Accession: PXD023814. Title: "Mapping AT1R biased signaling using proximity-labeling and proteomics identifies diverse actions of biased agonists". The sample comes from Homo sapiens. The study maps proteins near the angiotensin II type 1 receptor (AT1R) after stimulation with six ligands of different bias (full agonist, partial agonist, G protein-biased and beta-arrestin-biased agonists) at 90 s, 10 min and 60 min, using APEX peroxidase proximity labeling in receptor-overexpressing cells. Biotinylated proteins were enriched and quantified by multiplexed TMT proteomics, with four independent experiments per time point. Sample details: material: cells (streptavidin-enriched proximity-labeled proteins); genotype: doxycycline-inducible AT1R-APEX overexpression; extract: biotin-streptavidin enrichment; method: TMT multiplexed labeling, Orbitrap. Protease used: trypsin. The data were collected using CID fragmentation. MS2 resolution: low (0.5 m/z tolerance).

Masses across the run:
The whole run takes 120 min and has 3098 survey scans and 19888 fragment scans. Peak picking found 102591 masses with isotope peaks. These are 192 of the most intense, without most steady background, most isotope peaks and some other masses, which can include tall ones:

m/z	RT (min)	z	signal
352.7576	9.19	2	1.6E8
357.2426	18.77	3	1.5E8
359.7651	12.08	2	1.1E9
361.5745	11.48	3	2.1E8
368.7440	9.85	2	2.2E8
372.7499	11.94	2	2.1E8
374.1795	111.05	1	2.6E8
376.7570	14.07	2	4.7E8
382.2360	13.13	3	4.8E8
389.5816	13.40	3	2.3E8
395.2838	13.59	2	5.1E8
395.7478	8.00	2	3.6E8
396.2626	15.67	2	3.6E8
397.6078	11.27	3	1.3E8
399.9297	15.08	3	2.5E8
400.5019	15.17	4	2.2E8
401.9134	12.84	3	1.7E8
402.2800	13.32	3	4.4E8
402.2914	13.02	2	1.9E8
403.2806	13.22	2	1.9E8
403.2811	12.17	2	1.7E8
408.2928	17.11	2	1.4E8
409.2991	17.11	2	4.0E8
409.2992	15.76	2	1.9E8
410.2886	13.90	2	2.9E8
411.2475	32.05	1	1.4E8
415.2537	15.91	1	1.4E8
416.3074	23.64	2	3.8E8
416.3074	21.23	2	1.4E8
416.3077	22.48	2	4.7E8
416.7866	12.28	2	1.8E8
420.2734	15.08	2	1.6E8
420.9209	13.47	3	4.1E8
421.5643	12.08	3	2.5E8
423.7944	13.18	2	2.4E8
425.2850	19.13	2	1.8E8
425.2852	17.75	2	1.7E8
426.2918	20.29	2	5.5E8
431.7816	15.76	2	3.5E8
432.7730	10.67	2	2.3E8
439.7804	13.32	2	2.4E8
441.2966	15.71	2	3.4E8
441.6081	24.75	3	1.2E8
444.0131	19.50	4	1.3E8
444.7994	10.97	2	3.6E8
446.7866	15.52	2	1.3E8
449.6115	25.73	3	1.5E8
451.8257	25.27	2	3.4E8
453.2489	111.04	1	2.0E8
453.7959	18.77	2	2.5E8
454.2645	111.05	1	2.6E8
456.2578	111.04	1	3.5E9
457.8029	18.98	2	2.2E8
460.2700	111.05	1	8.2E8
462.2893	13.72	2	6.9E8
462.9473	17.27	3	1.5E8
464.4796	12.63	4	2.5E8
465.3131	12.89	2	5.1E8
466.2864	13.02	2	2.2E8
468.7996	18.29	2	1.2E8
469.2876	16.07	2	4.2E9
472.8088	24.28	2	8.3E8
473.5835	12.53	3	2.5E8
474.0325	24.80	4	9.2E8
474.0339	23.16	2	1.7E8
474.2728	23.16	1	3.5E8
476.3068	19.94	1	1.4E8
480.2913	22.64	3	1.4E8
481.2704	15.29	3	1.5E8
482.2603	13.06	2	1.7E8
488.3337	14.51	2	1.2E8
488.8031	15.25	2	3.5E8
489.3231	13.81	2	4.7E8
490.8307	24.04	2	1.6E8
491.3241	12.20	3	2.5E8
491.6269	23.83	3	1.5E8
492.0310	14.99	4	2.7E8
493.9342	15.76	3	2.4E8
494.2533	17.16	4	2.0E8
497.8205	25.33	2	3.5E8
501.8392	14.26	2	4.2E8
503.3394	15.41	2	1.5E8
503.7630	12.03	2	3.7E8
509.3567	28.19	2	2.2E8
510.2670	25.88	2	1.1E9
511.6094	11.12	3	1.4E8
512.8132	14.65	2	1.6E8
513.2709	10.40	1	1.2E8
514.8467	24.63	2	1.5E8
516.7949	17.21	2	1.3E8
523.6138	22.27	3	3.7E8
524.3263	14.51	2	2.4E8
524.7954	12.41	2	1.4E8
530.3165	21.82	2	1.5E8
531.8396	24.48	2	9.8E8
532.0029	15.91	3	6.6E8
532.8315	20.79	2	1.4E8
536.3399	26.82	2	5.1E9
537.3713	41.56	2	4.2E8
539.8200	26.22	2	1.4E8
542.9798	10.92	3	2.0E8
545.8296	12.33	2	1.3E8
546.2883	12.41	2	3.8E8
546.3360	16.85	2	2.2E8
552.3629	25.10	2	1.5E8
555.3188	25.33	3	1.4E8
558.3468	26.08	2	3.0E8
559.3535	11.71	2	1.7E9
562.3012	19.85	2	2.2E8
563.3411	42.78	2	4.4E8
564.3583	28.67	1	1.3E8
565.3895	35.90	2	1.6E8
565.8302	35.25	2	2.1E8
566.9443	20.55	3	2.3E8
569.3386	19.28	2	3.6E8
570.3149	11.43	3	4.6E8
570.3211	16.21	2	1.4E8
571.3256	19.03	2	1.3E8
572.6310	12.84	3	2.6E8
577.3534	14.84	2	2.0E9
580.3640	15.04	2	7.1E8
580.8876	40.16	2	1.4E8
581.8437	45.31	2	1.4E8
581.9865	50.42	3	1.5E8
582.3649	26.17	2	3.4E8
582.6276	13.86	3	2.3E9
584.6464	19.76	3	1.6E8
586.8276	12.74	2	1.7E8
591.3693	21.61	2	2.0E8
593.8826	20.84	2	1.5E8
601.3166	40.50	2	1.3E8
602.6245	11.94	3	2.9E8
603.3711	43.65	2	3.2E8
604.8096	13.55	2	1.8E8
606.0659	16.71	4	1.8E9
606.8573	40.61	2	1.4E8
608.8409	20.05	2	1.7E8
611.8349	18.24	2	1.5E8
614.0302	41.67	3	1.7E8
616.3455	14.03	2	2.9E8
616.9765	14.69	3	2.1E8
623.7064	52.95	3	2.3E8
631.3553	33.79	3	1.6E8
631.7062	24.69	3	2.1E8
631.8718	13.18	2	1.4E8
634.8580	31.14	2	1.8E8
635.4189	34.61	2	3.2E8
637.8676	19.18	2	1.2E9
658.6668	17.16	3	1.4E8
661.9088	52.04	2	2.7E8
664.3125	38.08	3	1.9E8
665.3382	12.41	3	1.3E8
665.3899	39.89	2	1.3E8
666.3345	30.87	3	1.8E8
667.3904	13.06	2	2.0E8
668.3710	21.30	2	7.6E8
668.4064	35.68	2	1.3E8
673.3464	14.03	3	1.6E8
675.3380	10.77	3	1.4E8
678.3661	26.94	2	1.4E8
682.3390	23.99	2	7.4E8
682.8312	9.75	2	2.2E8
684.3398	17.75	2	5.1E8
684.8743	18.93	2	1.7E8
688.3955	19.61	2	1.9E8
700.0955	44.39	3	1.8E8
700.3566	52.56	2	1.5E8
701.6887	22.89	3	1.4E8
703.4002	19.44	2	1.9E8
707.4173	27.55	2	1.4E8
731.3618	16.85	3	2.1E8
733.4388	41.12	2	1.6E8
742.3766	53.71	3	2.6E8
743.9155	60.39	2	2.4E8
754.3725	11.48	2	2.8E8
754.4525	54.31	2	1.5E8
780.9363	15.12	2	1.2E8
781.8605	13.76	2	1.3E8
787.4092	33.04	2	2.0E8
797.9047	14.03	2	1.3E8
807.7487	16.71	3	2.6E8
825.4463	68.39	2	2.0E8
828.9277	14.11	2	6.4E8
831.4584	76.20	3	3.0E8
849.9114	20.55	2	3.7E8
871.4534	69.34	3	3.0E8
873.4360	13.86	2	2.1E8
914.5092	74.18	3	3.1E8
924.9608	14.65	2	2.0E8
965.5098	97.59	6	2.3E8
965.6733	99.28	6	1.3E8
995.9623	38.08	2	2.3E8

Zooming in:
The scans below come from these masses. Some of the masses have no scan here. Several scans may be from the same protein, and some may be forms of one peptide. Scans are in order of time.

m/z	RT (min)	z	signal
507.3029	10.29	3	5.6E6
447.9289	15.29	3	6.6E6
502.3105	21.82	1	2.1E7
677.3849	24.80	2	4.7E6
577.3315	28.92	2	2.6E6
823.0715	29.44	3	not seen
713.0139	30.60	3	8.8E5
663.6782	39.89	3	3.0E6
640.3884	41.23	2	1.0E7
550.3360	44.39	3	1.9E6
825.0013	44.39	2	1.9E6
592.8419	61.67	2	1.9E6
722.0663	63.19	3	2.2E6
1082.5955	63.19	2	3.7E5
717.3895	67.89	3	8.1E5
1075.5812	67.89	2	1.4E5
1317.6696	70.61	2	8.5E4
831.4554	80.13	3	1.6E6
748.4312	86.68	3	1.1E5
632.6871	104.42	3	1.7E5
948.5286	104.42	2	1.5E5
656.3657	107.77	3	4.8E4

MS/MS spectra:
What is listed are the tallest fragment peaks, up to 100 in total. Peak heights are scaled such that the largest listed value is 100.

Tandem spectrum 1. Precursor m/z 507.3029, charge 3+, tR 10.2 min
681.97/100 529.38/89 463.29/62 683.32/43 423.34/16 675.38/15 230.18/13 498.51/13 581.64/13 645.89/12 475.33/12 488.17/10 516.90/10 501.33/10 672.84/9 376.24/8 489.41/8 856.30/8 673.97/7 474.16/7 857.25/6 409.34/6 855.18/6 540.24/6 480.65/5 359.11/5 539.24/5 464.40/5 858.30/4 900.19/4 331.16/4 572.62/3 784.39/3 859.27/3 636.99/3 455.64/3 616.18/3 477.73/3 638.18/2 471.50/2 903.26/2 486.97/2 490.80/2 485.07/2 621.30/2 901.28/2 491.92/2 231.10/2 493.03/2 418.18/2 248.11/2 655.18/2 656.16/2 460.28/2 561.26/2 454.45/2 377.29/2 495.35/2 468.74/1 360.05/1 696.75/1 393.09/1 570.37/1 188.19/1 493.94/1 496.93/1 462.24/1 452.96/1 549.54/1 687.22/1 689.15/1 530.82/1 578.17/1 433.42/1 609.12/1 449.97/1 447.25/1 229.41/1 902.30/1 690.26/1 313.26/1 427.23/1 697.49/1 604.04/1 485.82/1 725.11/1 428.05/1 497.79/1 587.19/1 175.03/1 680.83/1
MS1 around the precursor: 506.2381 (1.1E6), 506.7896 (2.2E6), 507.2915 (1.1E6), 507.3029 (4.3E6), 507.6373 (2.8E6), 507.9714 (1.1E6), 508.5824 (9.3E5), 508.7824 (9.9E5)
Explained peaks: y1 at 376.24, y2 at 463.29, y4 at 675.38, y5++ at 516.90, y6++ at 581.64, b1 at 359.11, b2 at 488.17, b3++ at 423.34, b5++ at 529.38, a1 at 331.16, parent-H2O+++ at 501.33, b1 isotope at 360.05, y1 isotope at 377.29, y2 isotope at 464.40
Interpretation: [+229.1629]-EEK[+229.1629]PDSK[+229.1629] (confident)
Source protein: Hsc70-interacting protein (ST13, P50502) (or a close relative)

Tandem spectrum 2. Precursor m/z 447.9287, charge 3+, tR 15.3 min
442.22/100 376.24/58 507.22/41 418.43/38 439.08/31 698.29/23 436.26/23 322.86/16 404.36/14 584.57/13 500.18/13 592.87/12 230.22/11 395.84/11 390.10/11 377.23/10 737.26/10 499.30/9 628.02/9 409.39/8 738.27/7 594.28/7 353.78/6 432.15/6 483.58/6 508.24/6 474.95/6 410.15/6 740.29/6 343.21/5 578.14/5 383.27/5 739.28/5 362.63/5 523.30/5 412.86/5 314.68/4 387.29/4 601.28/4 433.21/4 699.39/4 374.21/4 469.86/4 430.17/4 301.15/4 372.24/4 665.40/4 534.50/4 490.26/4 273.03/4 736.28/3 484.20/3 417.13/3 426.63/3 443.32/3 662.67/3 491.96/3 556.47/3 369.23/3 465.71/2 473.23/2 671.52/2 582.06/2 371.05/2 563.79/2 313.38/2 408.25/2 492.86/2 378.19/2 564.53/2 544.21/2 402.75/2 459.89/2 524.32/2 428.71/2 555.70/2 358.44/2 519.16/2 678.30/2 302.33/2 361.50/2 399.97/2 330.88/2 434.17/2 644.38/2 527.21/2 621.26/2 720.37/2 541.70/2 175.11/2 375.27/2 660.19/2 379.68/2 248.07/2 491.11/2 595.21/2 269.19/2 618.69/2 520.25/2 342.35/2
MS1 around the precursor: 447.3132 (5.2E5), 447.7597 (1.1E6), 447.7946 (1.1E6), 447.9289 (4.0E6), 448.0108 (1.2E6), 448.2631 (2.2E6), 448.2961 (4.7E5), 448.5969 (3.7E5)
Explained peaks: y1 at 376.24, y2 at 507.22, y3++ at 322.86, y7++ at 500.18, b1 at 343.21, b5 at 698.29, b6++ at 418.43, a3 at 499.30, parent-H2O+++ at 442.22, y1 isotope at 377.23, y2 isotope at 508.24, b5 isotope at 699.39
Interpretation: [+229.1629]-LPSGNHMK[+229.1629] (leaning)
Source protein: Cell surface glycoprotein MUC18 (MCAM, P43121), if the peptide is right

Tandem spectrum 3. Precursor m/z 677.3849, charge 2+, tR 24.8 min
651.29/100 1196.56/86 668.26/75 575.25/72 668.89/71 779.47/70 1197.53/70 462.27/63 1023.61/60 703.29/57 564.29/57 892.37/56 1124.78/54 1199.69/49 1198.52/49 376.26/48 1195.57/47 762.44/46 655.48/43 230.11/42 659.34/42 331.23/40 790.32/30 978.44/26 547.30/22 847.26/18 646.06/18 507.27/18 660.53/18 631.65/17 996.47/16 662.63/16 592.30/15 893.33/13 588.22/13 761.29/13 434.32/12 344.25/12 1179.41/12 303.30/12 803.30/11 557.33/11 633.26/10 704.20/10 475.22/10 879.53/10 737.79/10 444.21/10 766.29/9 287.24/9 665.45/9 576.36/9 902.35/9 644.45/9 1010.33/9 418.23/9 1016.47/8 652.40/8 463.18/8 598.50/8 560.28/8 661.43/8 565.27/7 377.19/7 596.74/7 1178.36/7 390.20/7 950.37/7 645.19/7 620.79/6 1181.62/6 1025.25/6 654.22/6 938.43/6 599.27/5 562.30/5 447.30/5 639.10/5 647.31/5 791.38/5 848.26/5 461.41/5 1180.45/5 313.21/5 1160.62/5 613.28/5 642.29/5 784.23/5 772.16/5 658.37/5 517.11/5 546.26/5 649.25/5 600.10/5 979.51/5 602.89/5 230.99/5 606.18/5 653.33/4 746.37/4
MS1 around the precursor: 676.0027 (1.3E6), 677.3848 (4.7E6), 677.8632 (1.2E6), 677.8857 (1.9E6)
Explained peaks: y1 at 376.26, y2 at 507.27, y3 at 564.29, y4 at 651.29, y5 at 779.47, y5++ at 390.20, y6 at 892.37, y7 at 1023.61, b1 at 331.23, b2 at 462.27, b3 at 575.25, b4 at 703.29, b5 at 790.32, b6 at 847.26, b7 at 978.44, y3-H2O at 546.26, y4-H2O at 633.26, y5-H2O at 761.29, b2-H2O at 444.21, b3-H2O at 557.33, a1 at 303.30, a2 at 434.32, a3 or y3-NH3 at 547.30, parent-H2O++ at 668.26, y1 isotope at 377.19, b2 isotope at 463.18, y3 isotope at 565.27, b3 isotope at 576.36, y4 isotope at 652.40, b4 isotope at 704.20, b5 isotope at 791.38, b6 isotope at 848.26, y6 isotope at 893.33, b7 isotope at 979.51
Interpretation: [+229.1629]-TMLQSGMK[+229.1629] (confident)
Source protein: Afadin (AFDN, P55196)

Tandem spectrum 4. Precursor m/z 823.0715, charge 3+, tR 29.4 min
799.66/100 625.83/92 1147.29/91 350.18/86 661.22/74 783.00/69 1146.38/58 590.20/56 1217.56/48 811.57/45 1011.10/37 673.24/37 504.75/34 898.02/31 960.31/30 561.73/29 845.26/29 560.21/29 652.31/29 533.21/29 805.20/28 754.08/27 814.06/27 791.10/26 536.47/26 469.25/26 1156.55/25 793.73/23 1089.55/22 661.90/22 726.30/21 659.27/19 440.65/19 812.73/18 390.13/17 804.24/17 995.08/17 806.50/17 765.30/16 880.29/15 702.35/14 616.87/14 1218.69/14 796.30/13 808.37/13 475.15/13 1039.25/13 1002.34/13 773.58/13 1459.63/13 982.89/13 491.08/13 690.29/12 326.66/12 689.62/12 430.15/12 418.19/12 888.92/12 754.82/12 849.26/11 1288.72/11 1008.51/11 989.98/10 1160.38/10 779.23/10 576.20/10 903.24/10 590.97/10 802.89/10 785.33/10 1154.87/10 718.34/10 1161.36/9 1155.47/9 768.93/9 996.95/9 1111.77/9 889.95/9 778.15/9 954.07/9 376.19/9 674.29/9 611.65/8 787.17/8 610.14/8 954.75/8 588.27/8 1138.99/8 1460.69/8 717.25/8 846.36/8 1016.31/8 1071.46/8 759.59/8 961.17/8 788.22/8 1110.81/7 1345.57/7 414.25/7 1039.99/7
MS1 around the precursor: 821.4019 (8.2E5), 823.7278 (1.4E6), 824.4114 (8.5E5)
Explained peaks: y6 at 560.21, y7 at 673.24, y9 at 845.26, y10 at 960.31, y12 at 1146.38, y13 at 1217.56, y15 at 1345.57, y17 at 1459.63, b2 at 418.19, b4++ at 326.66, b5 at 765.30, b6 at 880.29, b6++ at 440.65, b7++ at 469.25, b8 at 1008.51, b8++ at 504.75, b9++ at 533.21, b10++ at 561.73, b11++ at 590.20, b12++ at 625.83, b13++ at 661.22, b14++ at 689.62, b16++ at 811.57, b18++ at 898.02, b20++ at 982.89, b21++ at 1039.99, b24++ at 1147.29, y11-H2O at 1071.46, y23-H2O++ at 1016.31, b16-H2O++ at 802.89, b18-H2O++ at 888.92, y4 or a2 at 390.13, b4 or b13-H2O++ at 652.31, y7 isotope at 674.29, y9 isotope at 846.36, y10 isotope at 961.17, y13 isotope at 1218.69, y17 isotope at 1460.69
Interpretation: [+229.1629]-STPHLDGAGGGAAGEDGDLGLGSAR (confident)
Source protein: Leucine-rich repeat and fibronectin type III domain-containing protein 1 (LRFN1, Q9P244)

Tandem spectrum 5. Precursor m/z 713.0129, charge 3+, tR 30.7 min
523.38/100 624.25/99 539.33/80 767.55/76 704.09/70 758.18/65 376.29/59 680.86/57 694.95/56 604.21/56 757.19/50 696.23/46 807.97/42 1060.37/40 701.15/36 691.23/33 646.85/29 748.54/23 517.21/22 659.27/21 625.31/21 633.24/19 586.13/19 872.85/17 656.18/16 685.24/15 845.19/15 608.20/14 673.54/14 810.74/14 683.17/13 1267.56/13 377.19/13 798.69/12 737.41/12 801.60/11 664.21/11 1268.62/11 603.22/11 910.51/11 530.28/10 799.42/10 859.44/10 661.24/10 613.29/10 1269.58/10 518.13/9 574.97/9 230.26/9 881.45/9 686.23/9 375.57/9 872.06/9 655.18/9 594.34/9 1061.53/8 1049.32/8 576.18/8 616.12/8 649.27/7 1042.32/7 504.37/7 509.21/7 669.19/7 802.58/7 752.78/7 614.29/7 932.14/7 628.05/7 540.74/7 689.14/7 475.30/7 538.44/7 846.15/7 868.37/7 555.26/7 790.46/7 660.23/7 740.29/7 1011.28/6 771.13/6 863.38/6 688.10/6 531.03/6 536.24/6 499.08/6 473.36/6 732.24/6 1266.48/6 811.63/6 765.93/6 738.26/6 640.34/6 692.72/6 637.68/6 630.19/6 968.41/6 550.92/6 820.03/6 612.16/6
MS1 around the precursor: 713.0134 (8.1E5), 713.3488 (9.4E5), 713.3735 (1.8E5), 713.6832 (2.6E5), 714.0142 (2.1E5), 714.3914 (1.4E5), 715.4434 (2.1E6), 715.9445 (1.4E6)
Explained peaks: y1 at 376.29, y2 at 523.38, y3 at 624.25, y4 at 737.41, y7++ at 539.33, y8++ at 574.97, y9++ at 603.22, y10++ at 646.85, y13++ at 767.55, y14++ at 810.74, y15++ at 868.37, b5 at 517.21, b6 at 604.21, b8 at 758.18, b9 at 845.19, b12 at 1060.37, b16++ at 757.19, b17++ at 807.97, b18++ at 881.45, y9-H2O++ at 594.34, y15-H2O++ at 859.44, b5-H2O at 499.08, b6-H2O at 586.13, b7-H2O at 683.17, b8-H2O at 740.29, b16-H2O++ at 748.54, b7 or b15++ at 701.15, y1 isotope at 377.19, b5 isotope at 518.13, y3 isotope at 625.31, y4 isotope at 738.26, b9 isotope at 846.15, b12 isotope at 1061.53
Interpretation: SQDADSPGSSGAPENLTFK[+229.1629] (confident)
Source protein: Afadin (AFDN, P55196)

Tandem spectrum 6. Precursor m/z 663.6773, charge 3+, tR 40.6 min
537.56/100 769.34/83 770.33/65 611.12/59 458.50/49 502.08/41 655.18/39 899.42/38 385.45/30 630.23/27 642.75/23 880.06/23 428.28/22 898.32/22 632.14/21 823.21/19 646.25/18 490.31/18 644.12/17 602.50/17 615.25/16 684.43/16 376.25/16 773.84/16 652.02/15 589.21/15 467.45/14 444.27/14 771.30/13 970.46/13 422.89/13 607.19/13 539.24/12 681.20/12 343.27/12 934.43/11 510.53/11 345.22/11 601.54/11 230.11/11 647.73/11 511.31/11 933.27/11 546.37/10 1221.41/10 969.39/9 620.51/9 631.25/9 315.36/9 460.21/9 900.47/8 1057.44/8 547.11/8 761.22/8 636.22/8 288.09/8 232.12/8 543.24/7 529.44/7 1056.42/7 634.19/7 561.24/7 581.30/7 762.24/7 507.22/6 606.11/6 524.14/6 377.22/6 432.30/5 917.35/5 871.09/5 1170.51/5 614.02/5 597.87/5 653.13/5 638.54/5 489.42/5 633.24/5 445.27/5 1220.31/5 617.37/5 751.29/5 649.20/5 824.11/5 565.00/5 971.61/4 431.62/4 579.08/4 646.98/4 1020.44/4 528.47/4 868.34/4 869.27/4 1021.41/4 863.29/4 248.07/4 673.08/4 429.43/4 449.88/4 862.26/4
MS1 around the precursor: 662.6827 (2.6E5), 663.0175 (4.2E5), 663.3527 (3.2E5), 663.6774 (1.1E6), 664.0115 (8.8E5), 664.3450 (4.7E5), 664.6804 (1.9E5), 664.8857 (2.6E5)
Explained peaks: y2 at 232.12, y3 at 345.22, y4 at 444.27, y7 at 769.34, y8 at 898.32, y8++ at 449.88, y9 at 969.39, y10 at 1056.42, b3 at 561.24, b4 at 632.14, b5 at 761.22, b6 at 862.26, b7 at 933.27, b8 at 1020.44, b8++ at 510.53, b9++ at 546.37, b10 at 1220.31, b10++ at 611.12, b14++ at 823.21, y6-NH3 at 655.18, y7-H2O at 751.29, b16-H2O++ or b16-NH3++ at 899.42, y4 isotope at 445.27, b4 isotope at 633.24
Interpretation: [+229.1629]-AMEAETASAEPEVVLGR (confident)
Source protein: Leucine-rich repeat and fibronectin type III domain-containing protein 1 (LRFN1, Q9P244)

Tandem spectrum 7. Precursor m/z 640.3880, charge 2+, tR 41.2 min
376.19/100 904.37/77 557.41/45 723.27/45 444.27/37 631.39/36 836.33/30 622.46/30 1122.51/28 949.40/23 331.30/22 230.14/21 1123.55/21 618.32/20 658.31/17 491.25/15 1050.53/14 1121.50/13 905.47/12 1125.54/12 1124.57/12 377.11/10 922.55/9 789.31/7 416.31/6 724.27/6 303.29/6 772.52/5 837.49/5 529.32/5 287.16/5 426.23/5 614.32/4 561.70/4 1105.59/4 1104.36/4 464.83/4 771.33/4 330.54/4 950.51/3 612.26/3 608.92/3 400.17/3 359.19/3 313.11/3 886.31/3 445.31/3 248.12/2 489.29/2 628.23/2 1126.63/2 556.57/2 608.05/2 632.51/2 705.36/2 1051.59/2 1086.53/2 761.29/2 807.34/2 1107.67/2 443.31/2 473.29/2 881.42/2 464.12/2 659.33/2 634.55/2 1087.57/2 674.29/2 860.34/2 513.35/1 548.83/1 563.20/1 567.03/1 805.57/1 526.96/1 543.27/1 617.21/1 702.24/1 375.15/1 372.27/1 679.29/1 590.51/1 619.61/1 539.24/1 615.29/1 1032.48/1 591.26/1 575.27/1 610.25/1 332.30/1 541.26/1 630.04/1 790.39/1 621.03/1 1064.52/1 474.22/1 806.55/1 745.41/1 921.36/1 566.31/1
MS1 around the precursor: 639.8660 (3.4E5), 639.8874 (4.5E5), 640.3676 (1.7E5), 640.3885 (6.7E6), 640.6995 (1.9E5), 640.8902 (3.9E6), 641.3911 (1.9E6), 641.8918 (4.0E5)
Explained peaks: y1 at 376.19, y2 at 491.25, y3 at 622.46, y4 at 723.27, y5 at 836.33, y6 at 949.40, b1 at 331.30, b2 at 444.27, b3 at 557.41, b4 at 658.31, b5 at 789.31, b6 at 904.37, y1-NH3 at 359.19, y4-H2O at 705.36, b2-H2O at 426.23, b5-H2O at 771.33, b6-H2O at 886.31, a1 at 303.29, a2 at 416.31, a3 at 529.32, parent-H2O++ at 631.39, y1 isotope at 377.11, b2 isotope at 445.31, b4 isotope at 659.33, y4 isotope at 724.27, b5 isotope at 790.39, y5 isotope at 837.49, b6 isotope at 905.47, y6 isotope at 950.51
Interpretation: [+229.1629]-TLLTMDK[+229.1629] (confident)
Source protein: Afadin (AFDN, P55196)

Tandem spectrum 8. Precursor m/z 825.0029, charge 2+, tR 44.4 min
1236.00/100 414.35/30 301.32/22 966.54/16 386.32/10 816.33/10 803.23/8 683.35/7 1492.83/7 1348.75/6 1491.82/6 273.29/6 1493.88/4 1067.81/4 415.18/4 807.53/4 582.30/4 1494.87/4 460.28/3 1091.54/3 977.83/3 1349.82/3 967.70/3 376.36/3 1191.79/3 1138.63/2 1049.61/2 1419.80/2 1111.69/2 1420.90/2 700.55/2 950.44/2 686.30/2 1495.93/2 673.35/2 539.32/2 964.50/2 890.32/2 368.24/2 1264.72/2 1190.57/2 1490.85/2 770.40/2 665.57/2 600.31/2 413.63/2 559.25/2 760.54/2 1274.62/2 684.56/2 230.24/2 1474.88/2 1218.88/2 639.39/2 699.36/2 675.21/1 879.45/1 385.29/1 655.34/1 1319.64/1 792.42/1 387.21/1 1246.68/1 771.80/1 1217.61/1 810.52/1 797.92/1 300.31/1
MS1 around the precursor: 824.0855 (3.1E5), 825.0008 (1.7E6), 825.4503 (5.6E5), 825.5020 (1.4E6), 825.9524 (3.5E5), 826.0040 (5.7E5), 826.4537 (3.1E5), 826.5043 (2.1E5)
Explained peaks: y3 at 385.29, y9 at 966.54, y10 at 1067.81, y11 at 1138.63, y12 at 1236.00, y13 at 1348.75, b1 at 301.32, b2 at 414.35, b5 at 683.35, b8 at 950.44, b11 at 1264.72, y3-NH3 at 368.24, a1 at 273.29, a2 at 386.32, parent-H2O++ at 816.33, b2 isotope at 415.18, y9 isotope at 967.70, y13 isotope at 1349.82
Interpretation: [+229.1629]-AIPATPVAVSQPIR (confident)
Source protein: Afadin (AFDN, P55196)

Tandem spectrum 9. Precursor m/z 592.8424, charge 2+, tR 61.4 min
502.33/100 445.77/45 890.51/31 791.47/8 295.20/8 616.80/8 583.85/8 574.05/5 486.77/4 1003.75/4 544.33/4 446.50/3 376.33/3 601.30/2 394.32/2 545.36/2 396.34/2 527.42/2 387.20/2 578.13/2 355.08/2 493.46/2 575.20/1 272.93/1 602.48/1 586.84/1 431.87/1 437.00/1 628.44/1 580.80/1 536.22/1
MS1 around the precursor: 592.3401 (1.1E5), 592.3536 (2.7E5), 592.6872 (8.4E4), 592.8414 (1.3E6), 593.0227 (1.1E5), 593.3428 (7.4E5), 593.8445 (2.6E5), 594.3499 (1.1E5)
Explained peaks: y2 at 295.20, y3 at 394.32, b4 at 628.44, b5 at 791.47, b6 at 890.51, b7 at 1003.75, y3-H2O at 376.33, parent-H2O++ at 583.85
Interpretation: [+229.1629]-LSPTYVLY (confident)
Source protein: Afadin (AFDN, P55196)

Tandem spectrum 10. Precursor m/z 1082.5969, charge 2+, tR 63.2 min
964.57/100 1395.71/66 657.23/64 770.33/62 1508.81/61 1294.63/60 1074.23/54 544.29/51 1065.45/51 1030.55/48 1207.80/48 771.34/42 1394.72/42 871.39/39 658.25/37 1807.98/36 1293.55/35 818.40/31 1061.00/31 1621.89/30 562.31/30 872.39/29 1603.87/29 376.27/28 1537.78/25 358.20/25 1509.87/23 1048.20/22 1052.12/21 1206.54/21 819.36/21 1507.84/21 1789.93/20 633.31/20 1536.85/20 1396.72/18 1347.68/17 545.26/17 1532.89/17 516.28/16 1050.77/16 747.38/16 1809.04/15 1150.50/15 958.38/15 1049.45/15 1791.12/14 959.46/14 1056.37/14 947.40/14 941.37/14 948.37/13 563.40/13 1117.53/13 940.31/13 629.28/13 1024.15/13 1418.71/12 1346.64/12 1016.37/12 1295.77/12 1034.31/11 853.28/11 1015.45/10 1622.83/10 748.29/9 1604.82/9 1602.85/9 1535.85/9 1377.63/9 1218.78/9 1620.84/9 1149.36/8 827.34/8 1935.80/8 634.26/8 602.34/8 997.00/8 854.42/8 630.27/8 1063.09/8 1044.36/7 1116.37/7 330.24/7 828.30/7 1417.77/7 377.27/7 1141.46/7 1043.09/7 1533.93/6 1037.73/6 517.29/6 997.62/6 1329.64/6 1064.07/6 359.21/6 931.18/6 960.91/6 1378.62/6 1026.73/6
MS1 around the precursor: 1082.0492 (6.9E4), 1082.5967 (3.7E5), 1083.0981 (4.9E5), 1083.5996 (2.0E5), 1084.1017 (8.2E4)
Explained peaks: y1 at 376.27, y2 at 562.31, y3 at 633.31, y4 at 747.38, y5 at 818.40, y6 at 947.40, y8 at 1149.36, y9 at 1206.54, y10 at 1293.55, y11 at 1394.72, y12 at 1507.84, y13 at 1620.84, b1 at 358.20, b2 at 544.29, b3 at 657.23, b4 at 770.33, b5 at 871.39, b6 at 958.38, b7 at 1015.45, b8 at 1116.37, b10 at 1346.64, b11 at 1417.77, b13 at 1602.85, y11-NH3 at 1377.63, y13-NH3 at 1603.87, y14-NH3 at 1789.93, b5-H2O at 853.28, b6-H2O at 940.31, b6-NH3 at 941.37, b7-H2O at 997.62, b10-NH3 at 1329.64, a1 at 330.24, a2 at 516.28, a3 at 629.28, y1 isotope at 377.27, b2 isotope at 545.26, y2 isotope at 563.40, y3 isotope at 634.26, y4 isotope at 748.29, y5 isotope at 819.36, y11-NH3 isotope at 1378.62, y13-NH3 isotope at 1604.82, y14-NH3 isotope at 1791.12
Interpretation: [+229.1629]-QWLLTSGTTEANAWK[+229.1629] (confident)
Source protein: Streptavidin (P22629, Streptomyces avidinii), a common contaminant

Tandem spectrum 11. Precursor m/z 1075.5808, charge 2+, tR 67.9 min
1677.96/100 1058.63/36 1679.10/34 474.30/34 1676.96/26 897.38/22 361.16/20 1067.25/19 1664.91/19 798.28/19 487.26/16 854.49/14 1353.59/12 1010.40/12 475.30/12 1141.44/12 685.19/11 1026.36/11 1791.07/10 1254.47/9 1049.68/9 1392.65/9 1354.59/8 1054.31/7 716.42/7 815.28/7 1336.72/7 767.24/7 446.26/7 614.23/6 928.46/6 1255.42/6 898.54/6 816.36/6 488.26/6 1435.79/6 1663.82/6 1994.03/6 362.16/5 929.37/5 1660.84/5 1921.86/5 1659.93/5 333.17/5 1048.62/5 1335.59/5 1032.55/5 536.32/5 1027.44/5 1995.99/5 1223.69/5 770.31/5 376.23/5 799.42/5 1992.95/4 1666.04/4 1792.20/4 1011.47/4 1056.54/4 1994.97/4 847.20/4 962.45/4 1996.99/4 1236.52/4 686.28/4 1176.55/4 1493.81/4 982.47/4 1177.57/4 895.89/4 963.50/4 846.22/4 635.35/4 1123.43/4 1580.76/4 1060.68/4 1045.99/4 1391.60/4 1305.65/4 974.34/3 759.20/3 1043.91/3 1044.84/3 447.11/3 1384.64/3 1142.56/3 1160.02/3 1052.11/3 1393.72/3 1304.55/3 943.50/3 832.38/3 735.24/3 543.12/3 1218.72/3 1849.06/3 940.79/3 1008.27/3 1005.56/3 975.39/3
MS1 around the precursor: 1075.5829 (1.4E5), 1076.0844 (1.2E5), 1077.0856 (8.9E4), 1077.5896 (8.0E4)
Explained peaks: y5 at 487.26, y7 at 716.42, y9 at 928.46, y11 at 1176.55, y16 at 1676.96, b1 at 361.16, b2 at 474.30, b10 at 1335.59, b13 at 1663.82, y16-NH3 at 1659.93, b8-NH3 at 1058.63, a1 at 333.17, a2 at 446.26, b1 isotope at 362.16, b2 isotope at 475.30, y5 isotope at 488.26, y16-NH3 isotope at 1660.84
Interpretation: [+229.1629]-MIPSTSQTFLVNDLAAGR (confident)
Source protein: Leucine-rich repeat and fibronectin type III domain-containing protein 1 (LRFN1, Q9P244)

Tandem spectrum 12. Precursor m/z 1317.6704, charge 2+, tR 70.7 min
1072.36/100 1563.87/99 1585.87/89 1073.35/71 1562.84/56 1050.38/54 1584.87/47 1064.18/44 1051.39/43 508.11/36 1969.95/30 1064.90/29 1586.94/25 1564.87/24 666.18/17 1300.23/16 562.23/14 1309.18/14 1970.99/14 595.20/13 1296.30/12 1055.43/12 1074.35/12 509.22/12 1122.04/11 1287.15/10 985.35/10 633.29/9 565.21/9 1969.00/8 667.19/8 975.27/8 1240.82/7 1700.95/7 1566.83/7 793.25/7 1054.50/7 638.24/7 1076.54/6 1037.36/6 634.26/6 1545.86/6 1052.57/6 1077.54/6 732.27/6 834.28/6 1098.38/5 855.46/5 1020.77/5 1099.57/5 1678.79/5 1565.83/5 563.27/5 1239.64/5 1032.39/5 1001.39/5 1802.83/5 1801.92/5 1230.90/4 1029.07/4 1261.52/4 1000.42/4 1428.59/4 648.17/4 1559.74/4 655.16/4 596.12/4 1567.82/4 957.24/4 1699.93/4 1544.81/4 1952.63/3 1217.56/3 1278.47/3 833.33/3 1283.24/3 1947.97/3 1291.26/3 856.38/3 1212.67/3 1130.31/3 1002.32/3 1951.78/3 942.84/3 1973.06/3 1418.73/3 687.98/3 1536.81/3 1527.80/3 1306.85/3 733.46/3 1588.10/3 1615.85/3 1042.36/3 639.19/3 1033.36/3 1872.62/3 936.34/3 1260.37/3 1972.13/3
Explained peaks: -
Interpretation: unidentified

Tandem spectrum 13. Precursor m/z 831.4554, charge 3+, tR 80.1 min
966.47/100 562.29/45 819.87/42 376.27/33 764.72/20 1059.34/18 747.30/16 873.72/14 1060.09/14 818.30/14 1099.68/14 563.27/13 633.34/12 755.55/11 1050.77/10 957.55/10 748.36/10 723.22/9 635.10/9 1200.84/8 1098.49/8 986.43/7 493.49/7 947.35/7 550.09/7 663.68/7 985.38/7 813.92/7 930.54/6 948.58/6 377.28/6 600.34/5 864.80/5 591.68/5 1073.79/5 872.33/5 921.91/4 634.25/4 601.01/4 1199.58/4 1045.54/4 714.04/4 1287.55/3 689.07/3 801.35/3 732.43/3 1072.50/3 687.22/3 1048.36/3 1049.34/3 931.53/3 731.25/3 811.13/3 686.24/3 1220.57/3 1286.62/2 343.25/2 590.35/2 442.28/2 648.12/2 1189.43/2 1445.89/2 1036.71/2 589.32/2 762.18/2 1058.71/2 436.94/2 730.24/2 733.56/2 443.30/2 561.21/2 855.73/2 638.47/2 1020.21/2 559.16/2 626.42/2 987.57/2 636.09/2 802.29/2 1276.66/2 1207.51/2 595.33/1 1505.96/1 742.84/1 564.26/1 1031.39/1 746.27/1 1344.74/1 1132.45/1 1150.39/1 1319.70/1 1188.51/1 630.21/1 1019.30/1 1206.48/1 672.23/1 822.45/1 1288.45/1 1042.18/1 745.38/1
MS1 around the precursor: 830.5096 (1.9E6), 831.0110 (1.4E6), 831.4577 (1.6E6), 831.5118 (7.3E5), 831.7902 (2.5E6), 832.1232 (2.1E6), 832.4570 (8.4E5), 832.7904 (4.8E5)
Compared with scan 10, the neutral mass is about 328.17 Da heavier. The peaks in common include scan 10's y1, y2, y3, y4, y5 and y6. Shifted by that mass: that scan's b1 to 686.24 (b4 here), b2 to 872.33 (b5 here), b3 to 985.38 (b6 here), b4 to 1098.49 (b7 here), b5 to 1199.58 (b8 here).
Explained peaks: y1 at 376.27, y2 at 562.29, y3 at 633.34, y4 at 747.30, y5 at 818.30, y6 at 947.35, y7 at 1048.36, b1 at 343.25, b4 at 686.24, b5 at 872.33, b6 at 985.38, b7 at 1098.49, b8 at 1199.58, b9 at 1286.62, b11++ at 723.22, b14++ at 873.72, b16++ at 966.47, b17++ at 1059.34, y5-NH3 at 801.35, b12-H2O++ or b12-NH3++ at 764.72, y1 isotope at 377.28, y2 isotope at 563.27, y3 isotope at 634.25, y4 isotope at 748.36, y5-NH3 isotope at 802.29
Interpretation: [+229.1629]-INTQWLLTSGTTEANAWK[+229.1629] (confident)
Source protein: Streptavidin (P22629, Streptomyces avidinii), a common contaminant

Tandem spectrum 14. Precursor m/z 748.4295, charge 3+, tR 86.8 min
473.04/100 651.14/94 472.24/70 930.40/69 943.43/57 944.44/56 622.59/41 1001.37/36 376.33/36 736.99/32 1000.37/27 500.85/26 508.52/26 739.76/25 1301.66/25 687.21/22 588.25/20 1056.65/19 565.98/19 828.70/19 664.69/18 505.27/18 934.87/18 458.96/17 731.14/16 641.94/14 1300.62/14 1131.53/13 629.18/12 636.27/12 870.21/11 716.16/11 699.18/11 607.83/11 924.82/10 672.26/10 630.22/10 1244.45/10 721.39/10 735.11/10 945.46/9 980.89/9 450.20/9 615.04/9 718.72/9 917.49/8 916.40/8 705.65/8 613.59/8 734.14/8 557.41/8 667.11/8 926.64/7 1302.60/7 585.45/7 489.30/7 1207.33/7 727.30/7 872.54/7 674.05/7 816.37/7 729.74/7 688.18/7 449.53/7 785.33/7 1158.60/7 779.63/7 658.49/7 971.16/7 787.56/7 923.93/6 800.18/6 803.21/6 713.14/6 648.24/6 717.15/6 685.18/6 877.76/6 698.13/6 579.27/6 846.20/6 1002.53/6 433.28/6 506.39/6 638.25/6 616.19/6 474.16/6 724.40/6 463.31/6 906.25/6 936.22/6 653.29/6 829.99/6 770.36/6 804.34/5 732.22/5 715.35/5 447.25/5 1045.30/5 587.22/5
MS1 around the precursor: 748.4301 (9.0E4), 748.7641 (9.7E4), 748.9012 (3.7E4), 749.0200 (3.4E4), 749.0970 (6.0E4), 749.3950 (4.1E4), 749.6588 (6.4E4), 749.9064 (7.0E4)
Explained peaks: y1 at 376.33, y2 at 505.27, y3 at 636.27, y6 at 943.43, y6++ at 472.24, y7 at 1000.37, y7++ at 500.85, y9++ at 615.04, y10++ at 664.69, y11++ at 721.39, b5 at 629.18, b6 at 716.16, b7 at 803.21, b8 at 916.40, b9++ at 508.52, b10++ at 565.98, b11++ at 622.59, b12 at 1300.62, b12++ at 651.14, b16++ at 870.21, b17++ at 934.87, b7-H2O at 785.33, b12-H2O++ at 641.94, b3 or b8++ at 458.96, y2 isotope at 506.39, b6 isotope at 717.15
Interpretation: [+229.1629]-SAAGLSSLVDLGPPLMEK[+229.1629] (confident)
Source protein: Sickle tail protein homolog (KIAA1217, Q5T5P2)

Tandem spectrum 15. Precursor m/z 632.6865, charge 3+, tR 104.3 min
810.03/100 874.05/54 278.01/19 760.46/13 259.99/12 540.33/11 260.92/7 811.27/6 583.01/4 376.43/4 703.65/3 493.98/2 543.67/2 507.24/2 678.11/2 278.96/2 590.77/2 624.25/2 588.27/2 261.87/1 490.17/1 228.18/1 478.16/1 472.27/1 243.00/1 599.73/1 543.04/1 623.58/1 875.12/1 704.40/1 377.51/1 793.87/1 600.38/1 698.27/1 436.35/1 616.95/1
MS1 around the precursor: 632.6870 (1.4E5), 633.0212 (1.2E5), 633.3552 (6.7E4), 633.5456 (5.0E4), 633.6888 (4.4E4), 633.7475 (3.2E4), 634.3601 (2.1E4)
Explained peaks: y2 at 278.01, b7++ at 493.98, b8++ at 543.67, b11++ at 703.65, b12++ at 760.46, b13++ at 810.03, b14++ at 874.05, y2-H2O at 259.99, b3-NH3 at 540.33
Interpretation: [+229.1629]-ITLDAQDVLAHLVQM (fairly confident)
Source protein: Afadin (AFDN, P55196)

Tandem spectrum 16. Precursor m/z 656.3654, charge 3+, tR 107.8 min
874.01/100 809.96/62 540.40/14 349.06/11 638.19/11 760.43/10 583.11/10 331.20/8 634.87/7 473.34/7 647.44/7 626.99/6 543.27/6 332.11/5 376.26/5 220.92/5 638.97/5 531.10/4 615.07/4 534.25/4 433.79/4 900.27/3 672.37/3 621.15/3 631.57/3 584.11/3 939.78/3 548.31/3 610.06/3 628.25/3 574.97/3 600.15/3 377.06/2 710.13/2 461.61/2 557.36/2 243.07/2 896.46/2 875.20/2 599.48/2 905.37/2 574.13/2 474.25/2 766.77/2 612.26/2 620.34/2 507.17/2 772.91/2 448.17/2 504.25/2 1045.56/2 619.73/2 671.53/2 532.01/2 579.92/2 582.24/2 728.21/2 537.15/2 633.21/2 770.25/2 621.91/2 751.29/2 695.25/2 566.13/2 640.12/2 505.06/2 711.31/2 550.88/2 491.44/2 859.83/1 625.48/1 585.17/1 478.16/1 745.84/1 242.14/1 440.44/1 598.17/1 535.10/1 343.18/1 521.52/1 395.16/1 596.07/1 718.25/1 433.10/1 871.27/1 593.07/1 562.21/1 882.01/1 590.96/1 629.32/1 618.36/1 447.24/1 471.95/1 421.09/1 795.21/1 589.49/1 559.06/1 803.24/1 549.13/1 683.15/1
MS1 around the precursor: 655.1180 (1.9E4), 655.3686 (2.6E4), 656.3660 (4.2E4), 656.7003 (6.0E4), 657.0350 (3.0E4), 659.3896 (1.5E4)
Against scan 15, this peptide measures about 71.04 Da heavier. Recurring here: scan 15's b12++, b13++ and b14++. Moved by the same mass: that scan's y2 to 349.06 (y3 here).
Explained peaks: y2 at 220.92, y3 at 349.06, b3 at 557.36, b4 at 672.37, b12++ at 760.43, b13++ at 809.96, b14++ at 874.01, y3-H2O at 331.20
Interpretation: [+229.1629]-ITLDAQDVLAHLVQMA (confident)
Source protein: Afadin (AFDN, P55196)

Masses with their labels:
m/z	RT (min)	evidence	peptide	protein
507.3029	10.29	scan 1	[+229.1629]-EEK[+229.1629]PDSK[+229.1629]	ST13 (or a close relative)
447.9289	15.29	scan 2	[+229.1629]-LPSGNHMK[+229.1629] (uncertain)	MCAM, if the peptide is right
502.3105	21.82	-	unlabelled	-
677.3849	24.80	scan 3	[+229.1629]-TMLQSGMK[+229.1629]	AFDN
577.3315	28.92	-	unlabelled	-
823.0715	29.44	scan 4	[+229.1629]-STPHLDGAGGGAAGEDGDLGLGSAR	LRFN1
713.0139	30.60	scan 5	SQDADSPGSSGAPENLTFK[+229.1629]	AFDN
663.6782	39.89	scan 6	[+229.1629]-AMEAETASAEPEVVLGR	LRFN1
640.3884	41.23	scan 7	[+229.1629]-TLLTMDK[+229.1629]	AFDN
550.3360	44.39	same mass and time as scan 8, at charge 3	[+229.1629]-AIPATPVAVSQPIR	AFDN
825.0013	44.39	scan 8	[+229.1629]-AIPATPVAVSQPIR	AFDN
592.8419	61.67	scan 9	[+229.1629]-LSPTYVLY	AFDN
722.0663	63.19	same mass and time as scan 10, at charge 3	[+229.1629]-QWLLTSGTTEANAWK[+229.1629]	Streptavidin (P22629) of Streptomyces avidinii, a contaminant
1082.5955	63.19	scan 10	[+229.1629]-QWLLTSGTTEANAWK[+229.1629]	Streptavidin (P22629) of Streptomyces avidinii, a contaminant
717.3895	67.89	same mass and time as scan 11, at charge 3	[+229.1629]-MIPSTSQTFLVNDLAAGR	LRFN1
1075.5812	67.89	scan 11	[+229.1629]-MIPSTSQTFLVNDLAAGR	LRFN1
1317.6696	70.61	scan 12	unlabelled	-
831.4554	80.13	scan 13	[+229.1629]-INTQWLLTSGTTEANAWK[+229.1629]	Streptavidin (P22629) of Streptomyces avidinii, a contaminant
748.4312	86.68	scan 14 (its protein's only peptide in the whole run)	[+229.1629]-SAAGLSSLVDLGPPLMEK[+229.1629]	KIAA1217 (rests on one peptide)
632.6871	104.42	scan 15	[+229.1629]-ITLDAQDVLAHLVQM	AFDN
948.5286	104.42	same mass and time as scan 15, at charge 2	[+229.1629]-ITLDAQDVLAHLVQM	AFDN
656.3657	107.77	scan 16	[+229.1629]-ITLDAQDVLAHLVQMA	AFDN

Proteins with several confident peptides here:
- Scans 3, 5, 7, 8, 9, 15 and 16: 7 peptides of Afadin (AFDN, P55196). These scans cover residues 481-488, 632-639, 711-726, 851-857, 1348-1361 and 1774-1792 of its 1824 residues.
- Scans 4, 6 and 11: 3 peptides of Leucine-rich repeat and fibronectin type III domain-containing protein 1 (LRFN1, Q9P244). These scans cover residues 470-487, 625-641 and 731-755 of its 771 residues.
- Scans 10 and 13: 2 peptides of Streptavidin (P22629, Streptomyces avidinii), a common contaminant. These scans cover residues 128-145 of its 183 residues.